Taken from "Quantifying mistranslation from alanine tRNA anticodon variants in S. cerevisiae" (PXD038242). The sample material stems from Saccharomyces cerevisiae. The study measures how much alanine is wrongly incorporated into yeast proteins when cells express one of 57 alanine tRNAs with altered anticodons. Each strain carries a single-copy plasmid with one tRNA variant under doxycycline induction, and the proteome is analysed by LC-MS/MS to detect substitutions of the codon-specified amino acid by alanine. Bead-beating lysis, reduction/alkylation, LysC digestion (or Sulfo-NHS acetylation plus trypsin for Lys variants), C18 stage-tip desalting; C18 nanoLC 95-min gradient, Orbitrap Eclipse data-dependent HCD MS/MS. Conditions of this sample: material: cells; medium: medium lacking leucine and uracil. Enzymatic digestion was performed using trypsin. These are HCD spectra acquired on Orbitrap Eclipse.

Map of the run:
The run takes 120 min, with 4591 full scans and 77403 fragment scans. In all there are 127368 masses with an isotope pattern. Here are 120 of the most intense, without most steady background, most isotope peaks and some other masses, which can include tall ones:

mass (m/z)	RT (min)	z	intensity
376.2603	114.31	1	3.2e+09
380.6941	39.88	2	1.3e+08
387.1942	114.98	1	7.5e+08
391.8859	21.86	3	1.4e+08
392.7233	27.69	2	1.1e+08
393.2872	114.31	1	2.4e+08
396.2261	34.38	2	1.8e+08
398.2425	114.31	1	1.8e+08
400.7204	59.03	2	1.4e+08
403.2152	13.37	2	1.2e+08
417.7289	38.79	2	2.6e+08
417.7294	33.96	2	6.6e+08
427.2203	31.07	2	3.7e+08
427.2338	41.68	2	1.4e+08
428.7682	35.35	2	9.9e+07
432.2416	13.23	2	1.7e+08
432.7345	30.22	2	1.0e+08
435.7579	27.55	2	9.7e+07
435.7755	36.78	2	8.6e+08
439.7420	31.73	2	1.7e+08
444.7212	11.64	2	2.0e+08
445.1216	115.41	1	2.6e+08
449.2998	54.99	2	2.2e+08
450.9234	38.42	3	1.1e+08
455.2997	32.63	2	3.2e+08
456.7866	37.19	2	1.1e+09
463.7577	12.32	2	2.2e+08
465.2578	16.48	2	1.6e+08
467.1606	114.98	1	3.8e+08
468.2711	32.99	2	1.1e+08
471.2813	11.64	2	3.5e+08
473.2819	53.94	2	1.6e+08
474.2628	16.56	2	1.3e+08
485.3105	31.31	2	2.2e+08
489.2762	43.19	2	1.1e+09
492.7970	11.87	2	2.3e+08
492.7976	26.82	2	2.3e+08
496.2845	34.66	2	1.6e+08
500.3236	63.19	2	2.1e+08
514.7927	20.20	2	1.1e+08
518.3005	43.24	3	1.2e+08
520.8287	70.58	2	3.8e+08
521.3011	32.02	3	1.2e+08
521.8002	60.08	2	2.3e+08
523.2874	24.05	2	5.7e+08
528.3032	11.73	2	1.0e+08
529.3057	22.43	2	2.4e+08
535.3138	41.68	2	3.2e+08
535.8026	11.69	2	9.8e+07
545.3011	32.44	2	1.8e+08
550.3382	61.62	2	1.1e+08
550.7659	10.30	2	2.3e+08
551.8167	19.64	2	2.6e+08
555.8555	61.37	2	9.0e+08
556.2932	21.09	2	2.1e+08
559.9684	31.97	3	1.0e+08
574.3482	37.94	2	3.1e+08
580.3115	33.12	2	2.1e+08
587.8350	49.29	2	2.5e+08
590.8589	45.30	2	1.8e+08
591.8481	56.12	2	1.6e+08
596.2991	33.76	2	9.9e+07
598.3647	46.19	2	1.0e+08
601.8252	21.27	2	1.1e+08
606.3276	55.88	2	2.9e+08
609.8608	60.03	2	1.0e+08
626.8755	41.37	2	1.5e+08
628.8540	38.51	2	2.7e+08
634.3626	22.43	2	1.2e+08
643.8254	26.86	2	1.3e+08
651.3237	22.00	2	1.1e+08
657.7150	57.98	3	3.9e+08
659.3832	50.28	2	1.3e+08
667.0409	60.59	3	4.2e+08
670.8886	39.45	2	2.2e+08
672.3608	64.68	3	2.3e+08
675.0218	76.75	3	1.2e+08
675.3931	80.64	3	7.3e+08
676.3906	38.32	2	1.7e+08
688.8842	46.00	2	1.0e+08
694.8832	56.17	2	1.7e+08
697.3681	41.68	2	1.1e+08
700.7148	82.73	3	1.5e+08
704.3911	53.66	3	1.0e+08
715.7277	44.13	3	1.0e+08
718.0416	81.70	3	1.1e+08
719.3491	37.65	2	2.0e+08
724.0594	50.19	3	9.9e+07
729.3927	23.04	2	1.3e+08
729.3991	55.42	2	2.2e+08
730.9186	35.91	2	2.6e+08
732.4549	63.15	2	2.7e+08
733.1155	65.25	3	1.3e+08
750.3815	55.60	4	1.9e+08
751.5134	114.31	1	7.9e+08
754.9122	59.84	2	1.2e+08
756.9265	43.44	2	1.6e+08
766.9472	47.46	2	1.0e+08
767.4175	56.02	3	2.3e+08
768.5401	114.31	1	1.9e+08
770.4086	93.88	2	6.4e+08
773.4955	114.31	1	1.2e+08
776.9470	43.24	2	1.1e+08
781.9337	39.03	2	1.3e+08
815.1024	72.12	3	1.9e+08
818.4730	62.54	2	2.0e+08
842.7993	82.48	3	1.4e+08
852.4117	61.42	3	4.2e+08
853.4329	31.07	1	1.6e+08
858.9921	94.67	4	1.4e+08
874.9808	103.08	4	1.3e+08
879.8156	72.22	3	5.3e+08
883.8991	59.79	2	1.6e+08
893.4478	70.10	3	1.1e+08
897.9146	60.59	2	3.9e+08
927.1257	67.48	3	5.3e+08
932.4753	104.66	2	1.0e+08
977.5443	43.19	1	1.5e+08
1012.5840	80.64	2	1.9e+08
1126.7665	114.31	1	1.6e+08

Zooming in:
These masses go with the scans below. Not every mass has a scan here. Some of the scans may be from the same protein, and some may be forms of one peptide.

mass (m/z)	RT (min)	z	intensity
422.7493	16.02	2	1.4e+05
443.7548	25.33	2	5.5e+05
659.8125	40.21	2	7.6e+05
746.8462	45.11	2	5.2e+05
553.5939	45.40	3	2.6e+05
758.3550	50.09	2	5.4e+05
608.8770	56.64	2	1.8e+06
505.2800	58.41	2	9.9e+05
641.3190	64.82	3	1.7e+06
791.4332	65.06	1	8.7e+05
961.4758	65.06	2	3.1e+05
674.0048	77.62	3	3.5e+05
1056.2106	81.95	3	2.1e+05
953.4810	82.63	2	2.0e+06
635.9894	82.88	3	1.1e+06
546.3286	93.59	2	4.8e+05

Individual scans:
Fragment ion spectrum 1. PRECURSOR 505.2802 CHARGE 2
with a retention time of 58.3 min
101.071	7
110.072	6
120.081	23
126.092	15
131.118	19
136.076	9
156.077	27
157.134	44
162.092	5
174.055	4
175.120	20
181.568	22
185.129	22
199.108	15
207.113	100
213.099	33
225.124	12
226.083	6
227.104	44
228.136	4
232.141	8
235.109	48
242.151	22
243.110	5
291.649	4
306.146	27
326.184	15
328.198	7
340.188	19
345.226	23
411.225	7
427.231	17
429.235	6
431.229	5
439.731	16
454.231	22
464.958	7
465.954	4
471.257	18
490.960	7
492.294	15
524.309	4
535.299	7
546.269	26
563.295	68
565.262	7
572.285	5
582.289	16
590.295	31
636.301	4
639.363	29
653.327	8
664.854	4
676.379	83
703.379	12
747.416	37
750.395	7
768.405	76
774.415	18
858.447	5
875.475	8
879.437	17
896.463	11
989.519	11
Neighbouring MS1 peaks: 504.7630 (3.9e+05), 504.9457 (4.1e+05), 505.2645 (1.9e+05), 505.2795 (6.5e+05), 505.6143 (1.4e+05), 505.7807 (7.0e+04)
Putative peptide: LQEFFLGR (prob. 0.99)
Source protein: ISWI one complex protein 3 (IOC3, P43596)
Peak identities: 101.071 immonium Q | 120.081 immonium F | 175.120 y1 | 225.124 b2-NH3 | 232.141 y2 | 242.151 b2 | 328.198 y3-NH3 | 345.226 y3 | 439.731 y7-H2O++ | 492.294 y4 | 639.363 y5 | 750.395 y6-H2O | 768.405 y6 | 879.437 y7-NH3 | 896.463 y7
Apparently also in the isolation window: SFAIYTLGH, 2+, precursor 504.76. Ions: 156.077 y1 | 213.099 y2 | 235.109 b2 | 306.146 b3 | 326.184 y3 | 427.231 y4 | 582.289 b5 | 590.295 y5 | 703.379 y6 | 774.415 y7

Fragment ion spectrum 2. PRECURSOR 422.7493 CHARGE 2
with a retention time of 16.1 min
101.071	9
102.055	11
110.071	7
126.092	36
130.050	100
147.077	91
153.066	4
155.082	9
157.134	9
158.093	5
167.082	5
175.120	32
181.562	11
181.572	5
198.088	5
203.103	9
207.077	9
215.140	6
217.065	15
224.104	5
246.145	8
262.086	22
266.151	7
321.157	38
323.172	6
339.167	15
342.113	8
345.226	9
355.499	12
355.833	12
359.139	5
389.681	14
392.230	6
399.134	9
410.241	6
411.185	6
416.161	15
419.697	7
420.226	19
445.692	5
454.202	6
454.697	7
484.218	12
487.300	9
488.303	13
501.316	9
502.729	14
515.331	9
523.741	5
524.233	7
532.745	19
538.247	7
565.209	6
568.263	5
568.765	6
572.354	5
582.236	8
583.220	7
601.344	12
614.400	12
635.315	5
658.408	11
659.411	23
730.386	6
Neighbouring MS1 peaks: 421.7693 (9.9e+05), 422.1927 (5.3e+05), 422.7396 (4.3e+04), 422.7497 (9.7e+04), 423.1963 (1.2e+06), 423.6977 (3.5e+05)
Putative peptide: TEK[+42.0106]GVLR (prob. 0.60)
Source protein: Sphingolipid long chain base-responsive protein LSP1 (LSP1, Q12230), if the peptide is right
Peak identities: 102.055 immonium E | 126.092 immonium K(ac)-NH3 | 158.093 y1-NH3 | 175.120 y1 | 203.103 a2 | 614.400 y5

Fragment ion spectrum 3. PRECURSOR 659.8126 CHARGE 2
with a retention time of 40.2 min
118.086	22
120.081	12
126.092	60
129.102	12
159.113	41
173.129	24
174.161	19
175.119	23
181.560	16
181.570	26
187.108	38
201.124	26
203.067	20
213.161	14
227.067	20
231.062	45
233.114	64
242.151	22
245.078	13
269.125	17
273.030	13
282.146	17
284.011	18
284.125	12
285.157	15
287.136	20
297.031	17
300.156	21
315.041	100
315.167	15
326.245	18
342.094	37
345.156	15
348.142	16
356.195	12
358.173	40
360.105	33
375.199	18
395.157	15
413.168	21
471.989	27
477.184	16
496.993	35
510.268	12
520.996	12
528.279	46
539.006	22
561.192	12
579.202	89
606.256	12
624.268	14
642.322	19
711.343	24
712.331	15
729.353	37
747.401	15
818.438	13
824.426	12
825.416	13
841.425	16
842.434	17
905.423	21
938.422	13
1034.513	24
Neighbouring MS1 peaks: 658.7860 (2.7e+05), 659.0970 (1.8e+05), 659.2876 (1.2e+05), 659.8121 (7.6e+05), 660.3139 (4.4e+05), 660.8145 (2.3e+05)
Putative peptide: ASQAK[+42.0106]NSIEDDV (prob. 0.99)
Source protein: GTP-binding protein GTR2 (GTR2, P53290)
Peak identities: 118.086 y1 | 126.092 immonium K(ac)-NH3 | 233.114 y2 | 269.125 b3-H2O | 287.136 b3 | 315.167 NSI internal | 342.094 EDD-H2O internal | 348.142 y3 | 356.195 AK[+42.0106]N internal | 358.173 b4 | 360.105 EDD internal | 477.184 y4 | 510.268 b5-H2O | 528.279 b5 | 642.322 b6 | 711.343 b7-H2O | 712.331 b7-NH3 | 729.353 b7 | 824.426 b8-H2O | 825.416 b8-NH3 | 842.434 b8

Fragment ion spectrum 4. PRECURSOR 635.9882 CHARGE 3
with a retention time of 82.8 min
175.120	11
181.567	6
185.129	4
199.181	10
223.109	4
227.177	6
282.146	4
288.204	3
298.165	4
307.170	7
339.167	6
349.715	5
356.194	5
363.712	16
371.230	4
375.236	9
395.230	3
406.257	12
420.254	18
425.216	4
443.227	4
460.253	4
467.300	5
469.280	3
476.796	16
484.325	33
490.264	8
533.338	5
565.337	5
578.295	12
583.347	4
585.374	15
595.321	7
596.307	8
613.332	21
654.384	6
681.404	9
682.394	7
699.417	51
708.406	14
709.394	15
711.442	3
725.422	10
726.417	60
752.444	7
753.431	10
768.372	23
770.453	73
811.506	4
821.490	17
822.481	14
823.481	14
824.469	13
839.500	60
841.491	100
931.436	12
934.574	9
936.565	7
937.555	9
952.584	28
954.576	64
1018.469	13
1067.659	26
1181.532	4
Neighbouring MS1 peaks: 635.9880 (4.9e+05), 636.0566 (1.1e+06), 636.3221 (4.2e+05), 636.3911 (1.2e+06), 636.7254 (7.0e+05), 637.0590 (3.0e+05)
Putative peptide: EK[+42.0106]LK[+42.0106]AAYSYMFDSLR (prob. 0.40)
Source protein: Sphingolipid long chain base-responsive protein LSP1 (LSP1, Q12230), if the peptide is right
Peak identities: 175.120 y1 | 282.146 b2-H2O | 288.204 y2 | 375.236 y3 | 395.230 b3-H2O | 490.264 y4 | 565.337 b4-H2O | 583.347 b4 | 654.384 b5 | 725.422 b6 | 768.372 y6 | 931.436 y7 | 1018.469 y8 | 1181.532 y9

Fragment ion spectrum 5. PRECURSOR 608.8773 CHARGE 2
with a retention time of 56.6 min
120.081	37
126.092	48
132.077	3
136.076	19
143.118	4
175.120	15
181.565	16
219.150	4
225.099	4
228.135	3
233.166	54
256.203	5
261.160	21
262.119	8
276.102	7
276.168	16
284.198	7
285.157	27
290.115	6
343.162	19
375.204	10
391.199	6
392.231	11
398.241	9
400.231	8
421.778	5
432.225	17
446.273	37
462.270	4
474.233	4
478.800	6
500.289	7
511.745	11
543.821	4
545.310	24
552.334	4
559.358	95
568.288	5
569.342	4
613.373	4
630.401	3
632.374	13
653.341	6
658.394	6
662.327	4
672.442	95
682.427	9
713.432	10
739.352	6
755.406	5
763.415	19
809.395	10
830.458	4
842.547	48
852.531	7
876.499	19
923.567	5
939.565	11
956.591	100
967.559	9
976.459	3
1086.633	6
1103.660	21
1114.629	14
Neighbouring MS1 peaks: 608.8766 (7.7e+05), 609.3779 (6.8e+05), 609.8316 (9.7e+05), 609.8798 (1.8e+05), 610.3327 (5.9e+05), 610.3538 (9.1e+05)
Putative peptide: IFNK[+42.0106]ILK[+42.0106]TR (prob. 0.90)
Source protein: Nucleolar complex-associated protein 3 (NOC3, Q07896)
Peak identities: 120.081 immonium F | 126.092 immonium K(ac)-NH3 | 143.118 immonium K(ac) | 175.120 y1 | 233.166 a2 | 256.203 K[+42.0106]I-CO internal | 261.160 b2 | 262.119 FN internal | 276.168 y2 | 284.198 K[+42.0106]I internal | 285.157 NK[+42.0106] internal | 375.204 b3 | 398.241 NK[+42.0106]I internal | 421.778 y6++ | 432.225 FNK[+42.0106] internal | 446.273 y3 | 478.800 y7++ | 543.821 y8-NH3++ | 545.310 b4 | 552.334 y8++ | 559.358 y4 | 630.401 a5 | 658.394 b5 | 672.442 y5 | 842.547 y6 | 923.567 b7-H2O | 939.565 y7-NH3 | 956.591 y7 | 1086.633 y8-NH3 | 1103.660 y8

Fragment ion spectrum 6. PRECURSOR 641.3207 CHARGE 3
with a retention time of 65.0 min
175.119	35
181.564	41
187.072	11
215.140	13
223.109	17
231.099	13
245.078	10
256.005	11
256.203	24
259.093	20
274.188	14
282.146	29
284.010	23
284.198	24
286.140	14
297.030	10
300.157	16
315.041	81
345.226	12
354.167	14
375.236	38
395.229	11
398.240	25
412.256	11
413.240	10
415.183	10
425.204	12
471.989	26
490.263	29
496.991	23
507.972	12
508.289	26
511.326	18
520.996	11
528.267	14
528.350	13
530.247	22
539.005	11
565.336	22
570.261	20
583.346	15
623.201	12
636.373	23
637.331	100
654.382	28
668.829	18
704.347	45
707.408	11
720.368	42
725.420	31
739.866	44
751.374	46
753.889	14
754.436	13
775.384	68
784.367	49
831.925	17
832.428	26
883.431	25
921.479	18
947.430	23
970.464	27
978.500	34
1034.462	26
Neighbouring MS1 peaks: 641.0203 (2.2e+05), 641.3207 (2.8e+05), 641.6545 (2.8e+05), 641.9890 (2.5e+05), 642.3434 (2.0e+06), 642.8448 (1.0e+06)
Putative peptide: EK[+42.0106]LK[+42.0106]AAYSYM[+15.9949]FDSLR (prob. 0.85)
Source protein: Sphingolipid long chain base-responsive protein LSP1 (LSP1, Q12230)
Peak identities: 175.119 y1 | 282.146 b2-H2O | 300.157 b2 | 375.236 y3 | 395.229 b3-H2O | 413.240 b3 | 490.263 y4 | 565.336 b4-H2O | 583.346 b4 | 636.373 b5-H2O | 637.331 y5 | 654.382 b5 | 707.408 b6-H2O | 720.368 y6-CH4SO | 725.420 b6 | 784.367 y6 | 883.431 y7-CH4SO | 947.430 y7 | 970.464 y8-CH4SO | 1034.462 y8

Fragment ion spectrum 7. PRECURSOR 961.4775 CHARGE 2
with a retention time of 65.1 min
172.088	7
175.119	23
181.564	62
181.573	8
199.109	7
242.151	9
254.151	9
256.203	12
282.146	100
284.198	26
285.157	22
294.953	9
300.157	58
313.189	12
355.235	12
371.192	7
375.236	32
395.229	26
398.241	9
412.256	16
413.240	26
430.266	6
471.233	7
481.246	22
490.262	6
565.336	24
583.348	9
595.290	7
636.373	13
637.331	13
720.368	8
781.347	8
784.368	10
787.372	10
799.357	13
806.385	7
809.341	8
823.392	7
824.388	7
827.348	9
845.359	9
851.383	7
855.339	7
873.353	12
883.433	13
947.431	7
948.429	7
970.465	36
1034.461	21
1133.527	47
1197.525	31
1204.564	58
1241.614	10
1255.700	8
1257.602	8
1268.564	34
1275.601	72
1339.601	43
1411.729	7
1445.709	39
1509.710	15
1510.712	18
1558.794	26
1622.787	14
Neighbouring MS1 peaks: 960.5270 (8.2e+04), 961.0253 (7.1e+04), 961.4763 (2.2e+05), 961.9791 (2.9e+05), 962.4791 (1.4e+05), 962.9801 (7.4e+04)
Same neutral mass as scan 6, at another charge and at about the same time. Recurring here: scan 6's b4, y1, y3, y4, y5, y6, y7 and y8.
Putative peptide: EK[+42.0106]LK[+42.0106]AAYSYM[+15.9949]FDSLR (prob. 0.90)
Source protein: Sphingolipid long chain base-responsive protein LSP1 (LSP1, Q12230)
Peak identities: 175.119 y1 | 242.151 K[+42.0106]A internal | 256.203 K[+42.0106]L-CO internal | 282.146 b2-H2O | 284.198 K[+42.0106]L internal | 300.157 b2 | 313.189 K[+42.0106]AA internal | 355.235 LK[+42.0106]A internal | 375.236 y3 | 395.229 b3-H2O | 413.240 b3 | 490.262 y4 | 565.336 b4-H2O | 583.348 b4 | 636.373 b5-H2O | 637.331 y5 | 720.368 y6-CH4SO | 784.368 y6 | 883.433 y7-CH4SO | 947.431 y7 | 948.429 y7 isotope | 970.465 y8-CH4SO | 1034.461 y8 | 1133.527 y9-CH4SO | 1197.525 y9 | 1204.564 y10-CH4SO | 1268.564 y10 | 1275.601 y11-CH4SO | 1339.601 y11 | 1445.709 y12-CH4SO | 1509.710 y12 | 1510.712 y12 isotope | 1558.794 y13-CH4SO | 1622.787 y13

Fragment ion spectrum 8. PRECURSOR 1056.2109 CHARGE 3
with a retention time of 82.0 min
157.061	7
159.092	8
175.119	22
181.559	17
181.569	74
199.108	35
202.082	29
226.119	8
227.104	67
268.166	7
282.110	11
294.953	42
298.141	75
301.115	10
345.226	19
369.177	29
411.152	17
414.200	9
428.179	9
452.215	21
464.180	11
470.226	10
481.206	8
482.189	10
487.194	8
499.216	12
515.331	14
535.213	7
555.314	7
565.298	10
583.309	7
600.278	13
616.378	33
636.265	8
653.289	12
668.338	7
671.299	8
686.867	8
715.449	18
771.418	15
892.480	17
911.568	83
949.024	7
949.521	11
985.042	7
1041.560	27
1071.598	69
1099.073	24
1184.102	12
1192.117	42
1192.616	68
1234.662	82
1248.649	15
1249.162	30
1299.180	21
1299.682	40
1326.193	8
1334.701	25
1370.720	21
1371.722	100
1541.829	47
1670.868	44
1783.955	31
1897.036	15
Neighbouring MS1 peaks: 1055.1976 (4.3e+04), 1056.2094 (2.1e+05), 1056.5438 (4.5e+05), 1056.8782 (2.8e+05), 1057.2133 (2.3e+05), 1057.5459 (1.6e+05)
Putative peptide: SNPEAATLWDNALLEK[+42.0106]HYC[+57.0215]PVVTK[+42.0106]GLR (prob. 0.90)
Source protein: Nucleolar complex-associated protein 3 (NOC3, Q07896)
Peak identities: 159.092 immonium W | 175.119 y1 | 199.108 PE-CO internal | 202.082 b2 | 227.104 PE internal | 282.110 b3-NH3 | 298.141 PEA internal | 301.115 DNA internal | 345.226 y3 | 369.177 PEAA internal | 411.152 b4-NH3 | 414.200 DNAL internal | 428.179 b4 | 470.226 PEAAT internal | 481.206 b5-H2O | 482.189 b5-NH3 | 487.194 WDNA internal | 499.216 b5 | 515.331 y4 | 583.309 PEAATL internal | 600.278 EK[+42.0106]HY internal | 616.378 y5 | 653.289 b7-H2O | 671.299 b7 | 715.449 y6 | 771.418 y12++ | 892.480 y14++ | 911.568 y8 | 949.024 y15++ | 949.521 y15++ isotope | 1041.560 y17++ | 1071.598 y9 | 1099.073 y18++ | 1192.117 y19++ | 1192.616 y19++ isotope | 1234.662 y10 | 1248.649 y20++ | 1299.180 y21++ | 1299.682 y21++ isotope | 1326.193 y22-NH3++ | 1334.701 y22++ | 1371.722 y11 | 1541.829 y12 | 1670.868 y13 | 1783.955 y14 | 1897.036 y15

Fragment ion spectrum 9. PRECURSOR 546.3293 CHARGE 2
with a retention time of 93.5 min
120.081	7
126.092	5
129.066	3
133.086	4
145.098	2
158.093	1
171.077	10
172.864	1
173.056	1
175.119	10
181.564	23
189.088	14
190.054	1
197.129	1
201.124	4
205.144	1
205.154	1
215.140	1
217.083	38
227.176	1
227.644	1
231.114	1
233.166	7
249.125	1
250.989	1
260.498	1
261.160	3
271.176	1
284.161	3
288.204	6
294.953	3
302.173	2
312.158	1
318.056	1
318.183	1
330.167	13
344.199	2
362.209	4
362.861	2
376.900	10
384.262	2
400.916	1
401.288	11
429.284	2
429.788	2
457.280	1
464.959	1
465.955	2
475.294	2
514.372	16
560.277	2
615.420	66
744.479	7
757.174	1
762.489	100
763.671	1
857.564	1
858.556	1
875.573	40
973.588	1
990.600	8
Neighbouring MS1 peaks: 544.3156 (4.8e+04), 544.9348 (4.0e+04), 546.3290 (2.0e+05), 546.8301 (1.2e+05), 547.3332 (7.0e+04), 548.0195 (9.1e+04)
Putative peptide: TDIFTLLLR (prob. 0.99)
Source protein: Nucleolar complex-associated protein 3 (NOC3, Q07896)
Peak identities: 120.081 immonium F | 158.093 y1-NH3 | 175.119 y1 | 189.088 a2 | 197.129 TL-H2O internal | 215.140 TL internal | 217.083 b2 | 227.176 LL internal | 231.114 FT-H2O internal | 233.166 IF-CO internal | 249.125 FT internal | 261.160 IF internal | 271.176 y2-NH3 | 288.204 y2 | 302.173 a3 | 312.158 b3-H2O | 330.167 b3 | 344.199 IFT-H2O internal | 362.209 IFT internal | 384.262 y3-NH3 | 401.288 y3 | 429.284 y7-H2O++ | 429.788 y7-H2O++ isotope | 475.294 IFTL internal | 514.372 y4 | 560.277 b5-H2O | 615.420 y5 | 744.479 y6-H2O | 762.489 y6 | 857.564 y7-H2O | 875.573 y7 | 990.600 y8

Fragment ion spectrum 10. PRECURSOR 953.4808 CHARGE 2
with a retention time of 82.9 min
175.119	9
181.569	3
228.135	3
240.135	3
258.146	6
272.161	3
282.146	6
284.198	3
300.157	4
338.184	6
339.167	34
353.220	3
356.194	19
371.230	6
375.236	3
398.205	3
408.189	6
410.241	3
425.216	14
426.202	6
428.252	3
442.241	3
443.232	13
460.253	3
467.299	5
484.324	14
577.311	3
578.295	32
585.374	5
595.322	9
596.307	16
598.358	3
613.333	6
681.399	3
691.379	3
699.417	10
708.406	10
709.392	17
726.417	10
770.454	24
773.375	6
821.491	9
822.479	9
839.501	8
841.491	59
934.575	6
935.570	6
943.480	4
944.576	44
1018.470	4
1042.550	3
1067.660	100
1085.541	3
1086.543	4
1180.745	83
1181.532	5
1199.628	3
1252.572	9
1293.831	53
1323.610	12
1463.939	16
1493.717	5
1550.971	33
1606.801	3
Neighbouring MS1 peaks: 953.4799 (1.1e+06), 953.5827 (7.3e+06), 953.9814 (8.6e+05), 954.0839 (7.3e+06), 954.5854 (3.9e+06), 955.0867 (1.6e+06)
Putative peptide: no reliable match

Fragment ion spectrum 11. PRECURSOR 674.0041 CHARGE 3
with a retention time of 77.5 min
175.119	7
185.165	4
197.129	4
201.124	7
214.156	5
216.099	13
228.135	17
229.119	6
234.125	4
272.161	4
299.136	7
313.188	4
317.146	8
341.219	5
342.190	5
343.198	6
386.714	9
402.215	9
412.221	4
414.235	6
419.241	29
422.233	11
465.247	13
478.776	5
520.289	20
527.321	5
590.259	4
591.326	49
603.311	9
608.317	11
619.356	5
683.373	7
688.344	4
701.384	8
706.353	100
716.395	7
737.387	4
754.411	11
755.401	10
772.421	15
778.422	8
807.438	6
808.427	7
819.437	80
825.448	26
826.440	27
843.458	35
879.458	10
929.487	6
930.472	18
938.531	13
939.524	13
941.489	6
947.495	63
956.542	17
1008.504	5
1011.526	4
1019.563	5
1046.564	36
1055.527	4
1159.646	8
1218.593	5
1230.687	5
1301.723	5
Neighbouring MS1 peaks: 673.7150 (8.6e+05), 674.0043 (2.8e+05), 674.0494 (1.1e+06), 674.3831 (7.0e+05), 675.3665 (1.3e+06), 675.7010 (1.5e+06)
Putative peptide: NFEQALVYNYK[+42.0106]NYVGR (prob. 0.90)
Source protein: Nucleolar complex-associated protein 3 (NOC3, Q07896)
Peak identities: 175.119 y1 | 234.125 a2 | 590.259 b5 | 608.317 y5 | 778.422 y6 | 941.489 y7 | 1055.527 y8 | 1218.593 y9

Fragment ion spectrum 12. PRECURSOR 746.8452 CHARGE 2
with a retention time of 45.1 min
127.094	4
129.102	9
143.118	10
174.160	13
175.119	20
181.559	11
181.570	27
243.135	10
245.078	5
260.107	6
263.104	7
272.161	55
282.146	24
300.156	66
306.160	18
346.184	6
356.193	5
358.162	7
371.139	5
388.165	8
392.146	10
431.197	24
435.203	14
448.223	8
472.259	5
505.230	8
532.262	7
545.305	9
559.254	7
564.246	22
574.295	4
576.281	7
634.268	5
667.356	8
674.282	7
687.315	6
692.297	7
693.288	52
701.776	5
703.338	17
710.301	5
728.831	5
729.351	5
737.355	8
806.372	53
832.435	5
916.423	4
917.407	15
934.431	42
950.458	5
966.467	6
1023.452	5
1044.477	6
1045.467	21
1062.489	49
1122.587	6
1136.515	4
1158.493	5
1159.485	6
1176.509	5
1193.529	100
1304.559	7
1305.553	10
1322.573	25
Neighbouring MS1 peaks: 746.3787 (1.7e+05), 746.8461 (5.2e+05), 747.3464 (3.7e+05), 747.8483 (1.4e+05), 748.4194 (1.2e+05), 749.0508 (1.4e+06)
Putative peptide: K[+42.0106]EMQQIEEEMR (prob. 0.99)
Source protein: Nucleolar complex-associated protein 3 (NOC3, Q07896)
Peak identities: 143.118 a1 | 175.119 y1 | 243.135 IE internal | 260.107 MQ internal | 272.161 a2 | 282.146 b2-H2O | 300.156 b2 | 306.160 y2 | 388.165 MQQ internal | 431.197 b3 | 435.203 y3 | 559.254 b4 | 564.246 y4 | 687.315 b5 | 693.288 y5 | 806.372 y6 | 916.423 y7-H2O | 917.407 y7-NH3 | 934.431 y7 | 1044.477 y8-H2O | 1045.467 y8-NH3 | 1062.489 y8 | 1176.509 y9-NH3 | 1193.529 y9 | 1304.559 y10-H2O | 1305.553 y10-NH3 | 1322.573 y10

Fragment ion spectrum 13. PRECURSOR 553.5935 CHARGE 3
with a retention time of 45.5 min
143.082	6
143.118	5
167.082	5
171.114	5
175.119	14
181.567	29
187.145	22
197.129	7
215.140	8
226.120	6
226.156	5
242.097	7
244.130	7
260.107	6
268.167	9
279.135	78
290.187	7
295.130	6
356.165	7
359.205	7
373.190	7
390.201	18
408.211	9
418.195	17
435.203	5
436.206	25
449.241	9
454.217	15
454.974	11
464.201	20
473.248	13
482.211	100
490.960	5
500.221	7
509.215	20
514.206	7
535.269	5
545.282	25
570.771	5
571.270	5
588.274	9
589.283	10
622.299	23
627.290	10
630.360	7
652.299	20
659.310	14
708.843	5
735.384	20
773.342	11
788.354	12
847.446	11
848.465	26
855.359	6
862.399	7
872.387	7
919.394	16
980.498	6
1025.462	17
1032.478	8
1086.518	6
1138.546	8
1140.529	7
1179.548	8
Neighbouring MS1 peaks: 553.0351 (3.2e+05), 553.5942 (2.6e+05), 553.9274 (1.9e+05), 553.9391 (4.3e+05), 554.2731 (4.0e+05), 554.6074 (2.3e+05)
Putative peptide: IGN[+0.9840]GHFIMEADNPSR (prob. 0.95)
Source protein: Nucleolar complex-associated protein 3 (NOC3, Q07896)
Peak identities: 143.118 a2 | 171.114 b2 | 175.119 y1 | 359.205 y3 | 436.206 b8++ | 473.248 y4 | 588.274 y5 | 627.290 b6 | 659.310 y6 | 773.342 y14++ | 788.354 y7 | 919.394 y8 | 1032.478 y9 | 1179.548 y10

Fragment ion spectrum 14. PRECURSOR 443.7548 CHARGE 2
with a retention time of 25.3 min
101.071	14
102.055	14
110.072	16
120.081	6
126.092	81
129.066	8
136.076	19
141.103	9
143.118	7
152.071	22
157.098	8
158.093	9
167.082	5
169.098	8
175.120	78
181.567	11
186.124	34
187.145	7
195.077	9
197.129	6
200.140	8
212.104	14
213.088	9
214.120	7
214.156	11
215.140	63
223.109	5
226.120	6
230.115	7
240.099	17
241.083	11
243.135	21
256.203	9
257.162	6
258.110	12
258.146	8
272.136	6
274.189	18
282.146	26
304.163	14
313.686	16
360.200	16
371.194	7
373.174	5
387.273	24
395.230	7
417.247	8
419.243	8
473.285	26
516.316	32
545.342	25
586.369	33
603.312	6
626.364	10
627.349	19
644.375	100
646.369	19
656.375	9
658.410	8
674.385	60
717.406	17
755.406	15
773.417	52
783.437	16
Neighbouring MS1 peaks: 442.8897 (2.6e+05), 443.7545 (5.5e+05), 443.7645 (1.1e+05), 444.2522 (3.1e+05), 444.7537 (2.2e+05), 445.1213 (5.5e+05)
Putative peptide: LEQELVR (prob. 0.80) or IEQELVR (prob. 0.15)
Source protein: Sphingolipid long chain base-responsive protein LSP1 (LSP1, Q12230) (or a close relative)
Peak identities (best match): 101.071 immonium Q | 102.055 immonium E | 158.093 y1-NH3 | 175.120 y1 | 215.140 a2 | 243.135 b2 | 257.162 y2-NH3 | 274.189 y2 | 313.686 y5-H2O++ | 371.194 b3 | 387.273 y3 | 516.316 y4 | 626.364 y5-H2O | 627.349 y5-NH3 | 644.375 y5 | 755.406 y6-H2O | 773.417 y6

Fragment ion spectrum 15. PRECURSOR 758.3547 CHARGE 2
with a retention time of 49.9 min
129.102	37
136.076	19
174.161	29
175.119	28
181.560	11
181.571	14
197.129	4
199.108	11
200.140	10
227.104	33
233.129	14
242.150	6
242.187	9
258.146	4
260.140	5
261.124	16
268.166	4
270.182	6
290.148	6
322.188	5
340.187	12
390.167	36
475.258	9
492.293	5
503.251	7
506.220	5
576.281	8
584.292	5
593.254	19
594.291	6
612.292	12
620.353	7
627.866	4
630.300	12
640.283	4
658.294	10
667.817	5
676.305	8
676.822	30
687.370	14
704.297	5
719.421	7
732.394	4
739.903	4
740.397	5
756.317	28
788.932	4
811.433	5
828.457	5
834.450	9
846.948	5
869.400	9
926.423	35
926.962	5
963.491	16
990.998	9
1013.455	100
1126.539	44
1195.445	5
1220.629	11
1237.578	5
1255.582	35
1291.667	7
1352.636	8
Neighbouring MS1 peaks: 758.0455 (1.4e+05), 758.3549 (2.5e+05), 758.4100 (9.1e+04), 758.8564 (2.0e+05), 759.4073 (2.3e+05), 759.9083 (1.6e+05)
Putative peptide: YPEISGLYSSEDR (prob. 0.99)
Source protein: Nucleolar complex-associated protein 3 (NOC3, Q07896)
Peak identities: 136.076 immonium Y | 175.119 y1 | 199.108 PE-CO internal | 227.104 PE internal | 233.129 a2 | 258.146 ISG internal | 261.124 b2 | 290.148 y2 | 340.187 PEI internal | 390.167 b3 | 475.258 a4 | 503.251 b4 | 506.220 y4 | 593.254 y5 | 667.817 y12-H2O++ | 676.822 y12++ | 756.317 y6 | 869.400 y7 | 926.423 y8 | 1013.455 y9 | 1126.539 y10 | 1237.578 y11-H2O | 1255.582 y11 | 1352.636 y12

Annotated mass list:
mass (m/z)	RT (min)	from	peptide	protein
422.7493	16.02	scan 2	TEK[+42.0106]GVLR (uncertain)	LSP1, if the peptide is right
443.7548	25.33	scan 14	LEQELVR (I or L uncertain)	LSP1 (or a close relative)
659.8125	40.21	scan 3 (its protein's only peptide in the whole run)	ASQAK[+42.0106]NSIEDDV	GTR2 (rests on one peptide)
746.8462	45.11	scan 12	K[+42.0106]EMQQIEEEMR	NOC3
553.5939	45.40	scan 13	IGN[+0.9840]GHFIMEADNPSR	NOC3
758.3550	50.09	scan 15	YPEISGLYSSEDR	NOC3
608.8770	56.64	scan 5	IFNK[+42.0106]ILK[+42.0106]TR	NOC3
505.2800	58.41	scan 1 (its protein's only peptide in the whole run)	LQEFFLGR	IOC3 (rests on one peptide)
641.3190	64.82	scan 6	EK[+42.0106]LK[+42.0106]AAYSYM[+15.9949]FDSLR	LSP1
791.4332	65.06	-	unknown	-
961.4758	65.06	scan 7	EK[+42.0106]LK[+42.0106]AAYSYM[+15.9949]FDSLR	LSP1
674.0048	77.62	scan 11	NFEQALVYNYK[+42.0106]NYVGR	NOC3
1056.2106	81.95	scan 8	SNPEAATLWDNALLEK[+42.0106]HYC[+57.0215]PVVTK[+42.0106]GLR	NOC3
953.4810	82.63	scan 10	unknown	-
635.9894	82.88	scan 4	EK[+42.0106]LK[+42.0106]AAYSYMFDSLR (only a guess)	LSP1, if the peptide is right
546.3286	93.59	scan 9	TDIFTLLLR	NOC3

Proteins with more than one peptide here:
- Scans 5, 8, 9, 11, 12, 13 and 15: 7 peptides of Nucleolar complex-associated protein 3 (NOC3, Q07896). These scans cover residues 215-230, 270-278, 317-325, 378-388 and 598-652 of its 663 residues.
- Scans 6, 7 and 14: 2 peptides of Sphingolipid long chain base-responsive protein LSP1 (LSP1, Q12230). These scans cover residues 169-175 and 193-207 of its 341 residues. 1 of the peptides could also come from a close relative. Scans 2 and 4 may belong here too.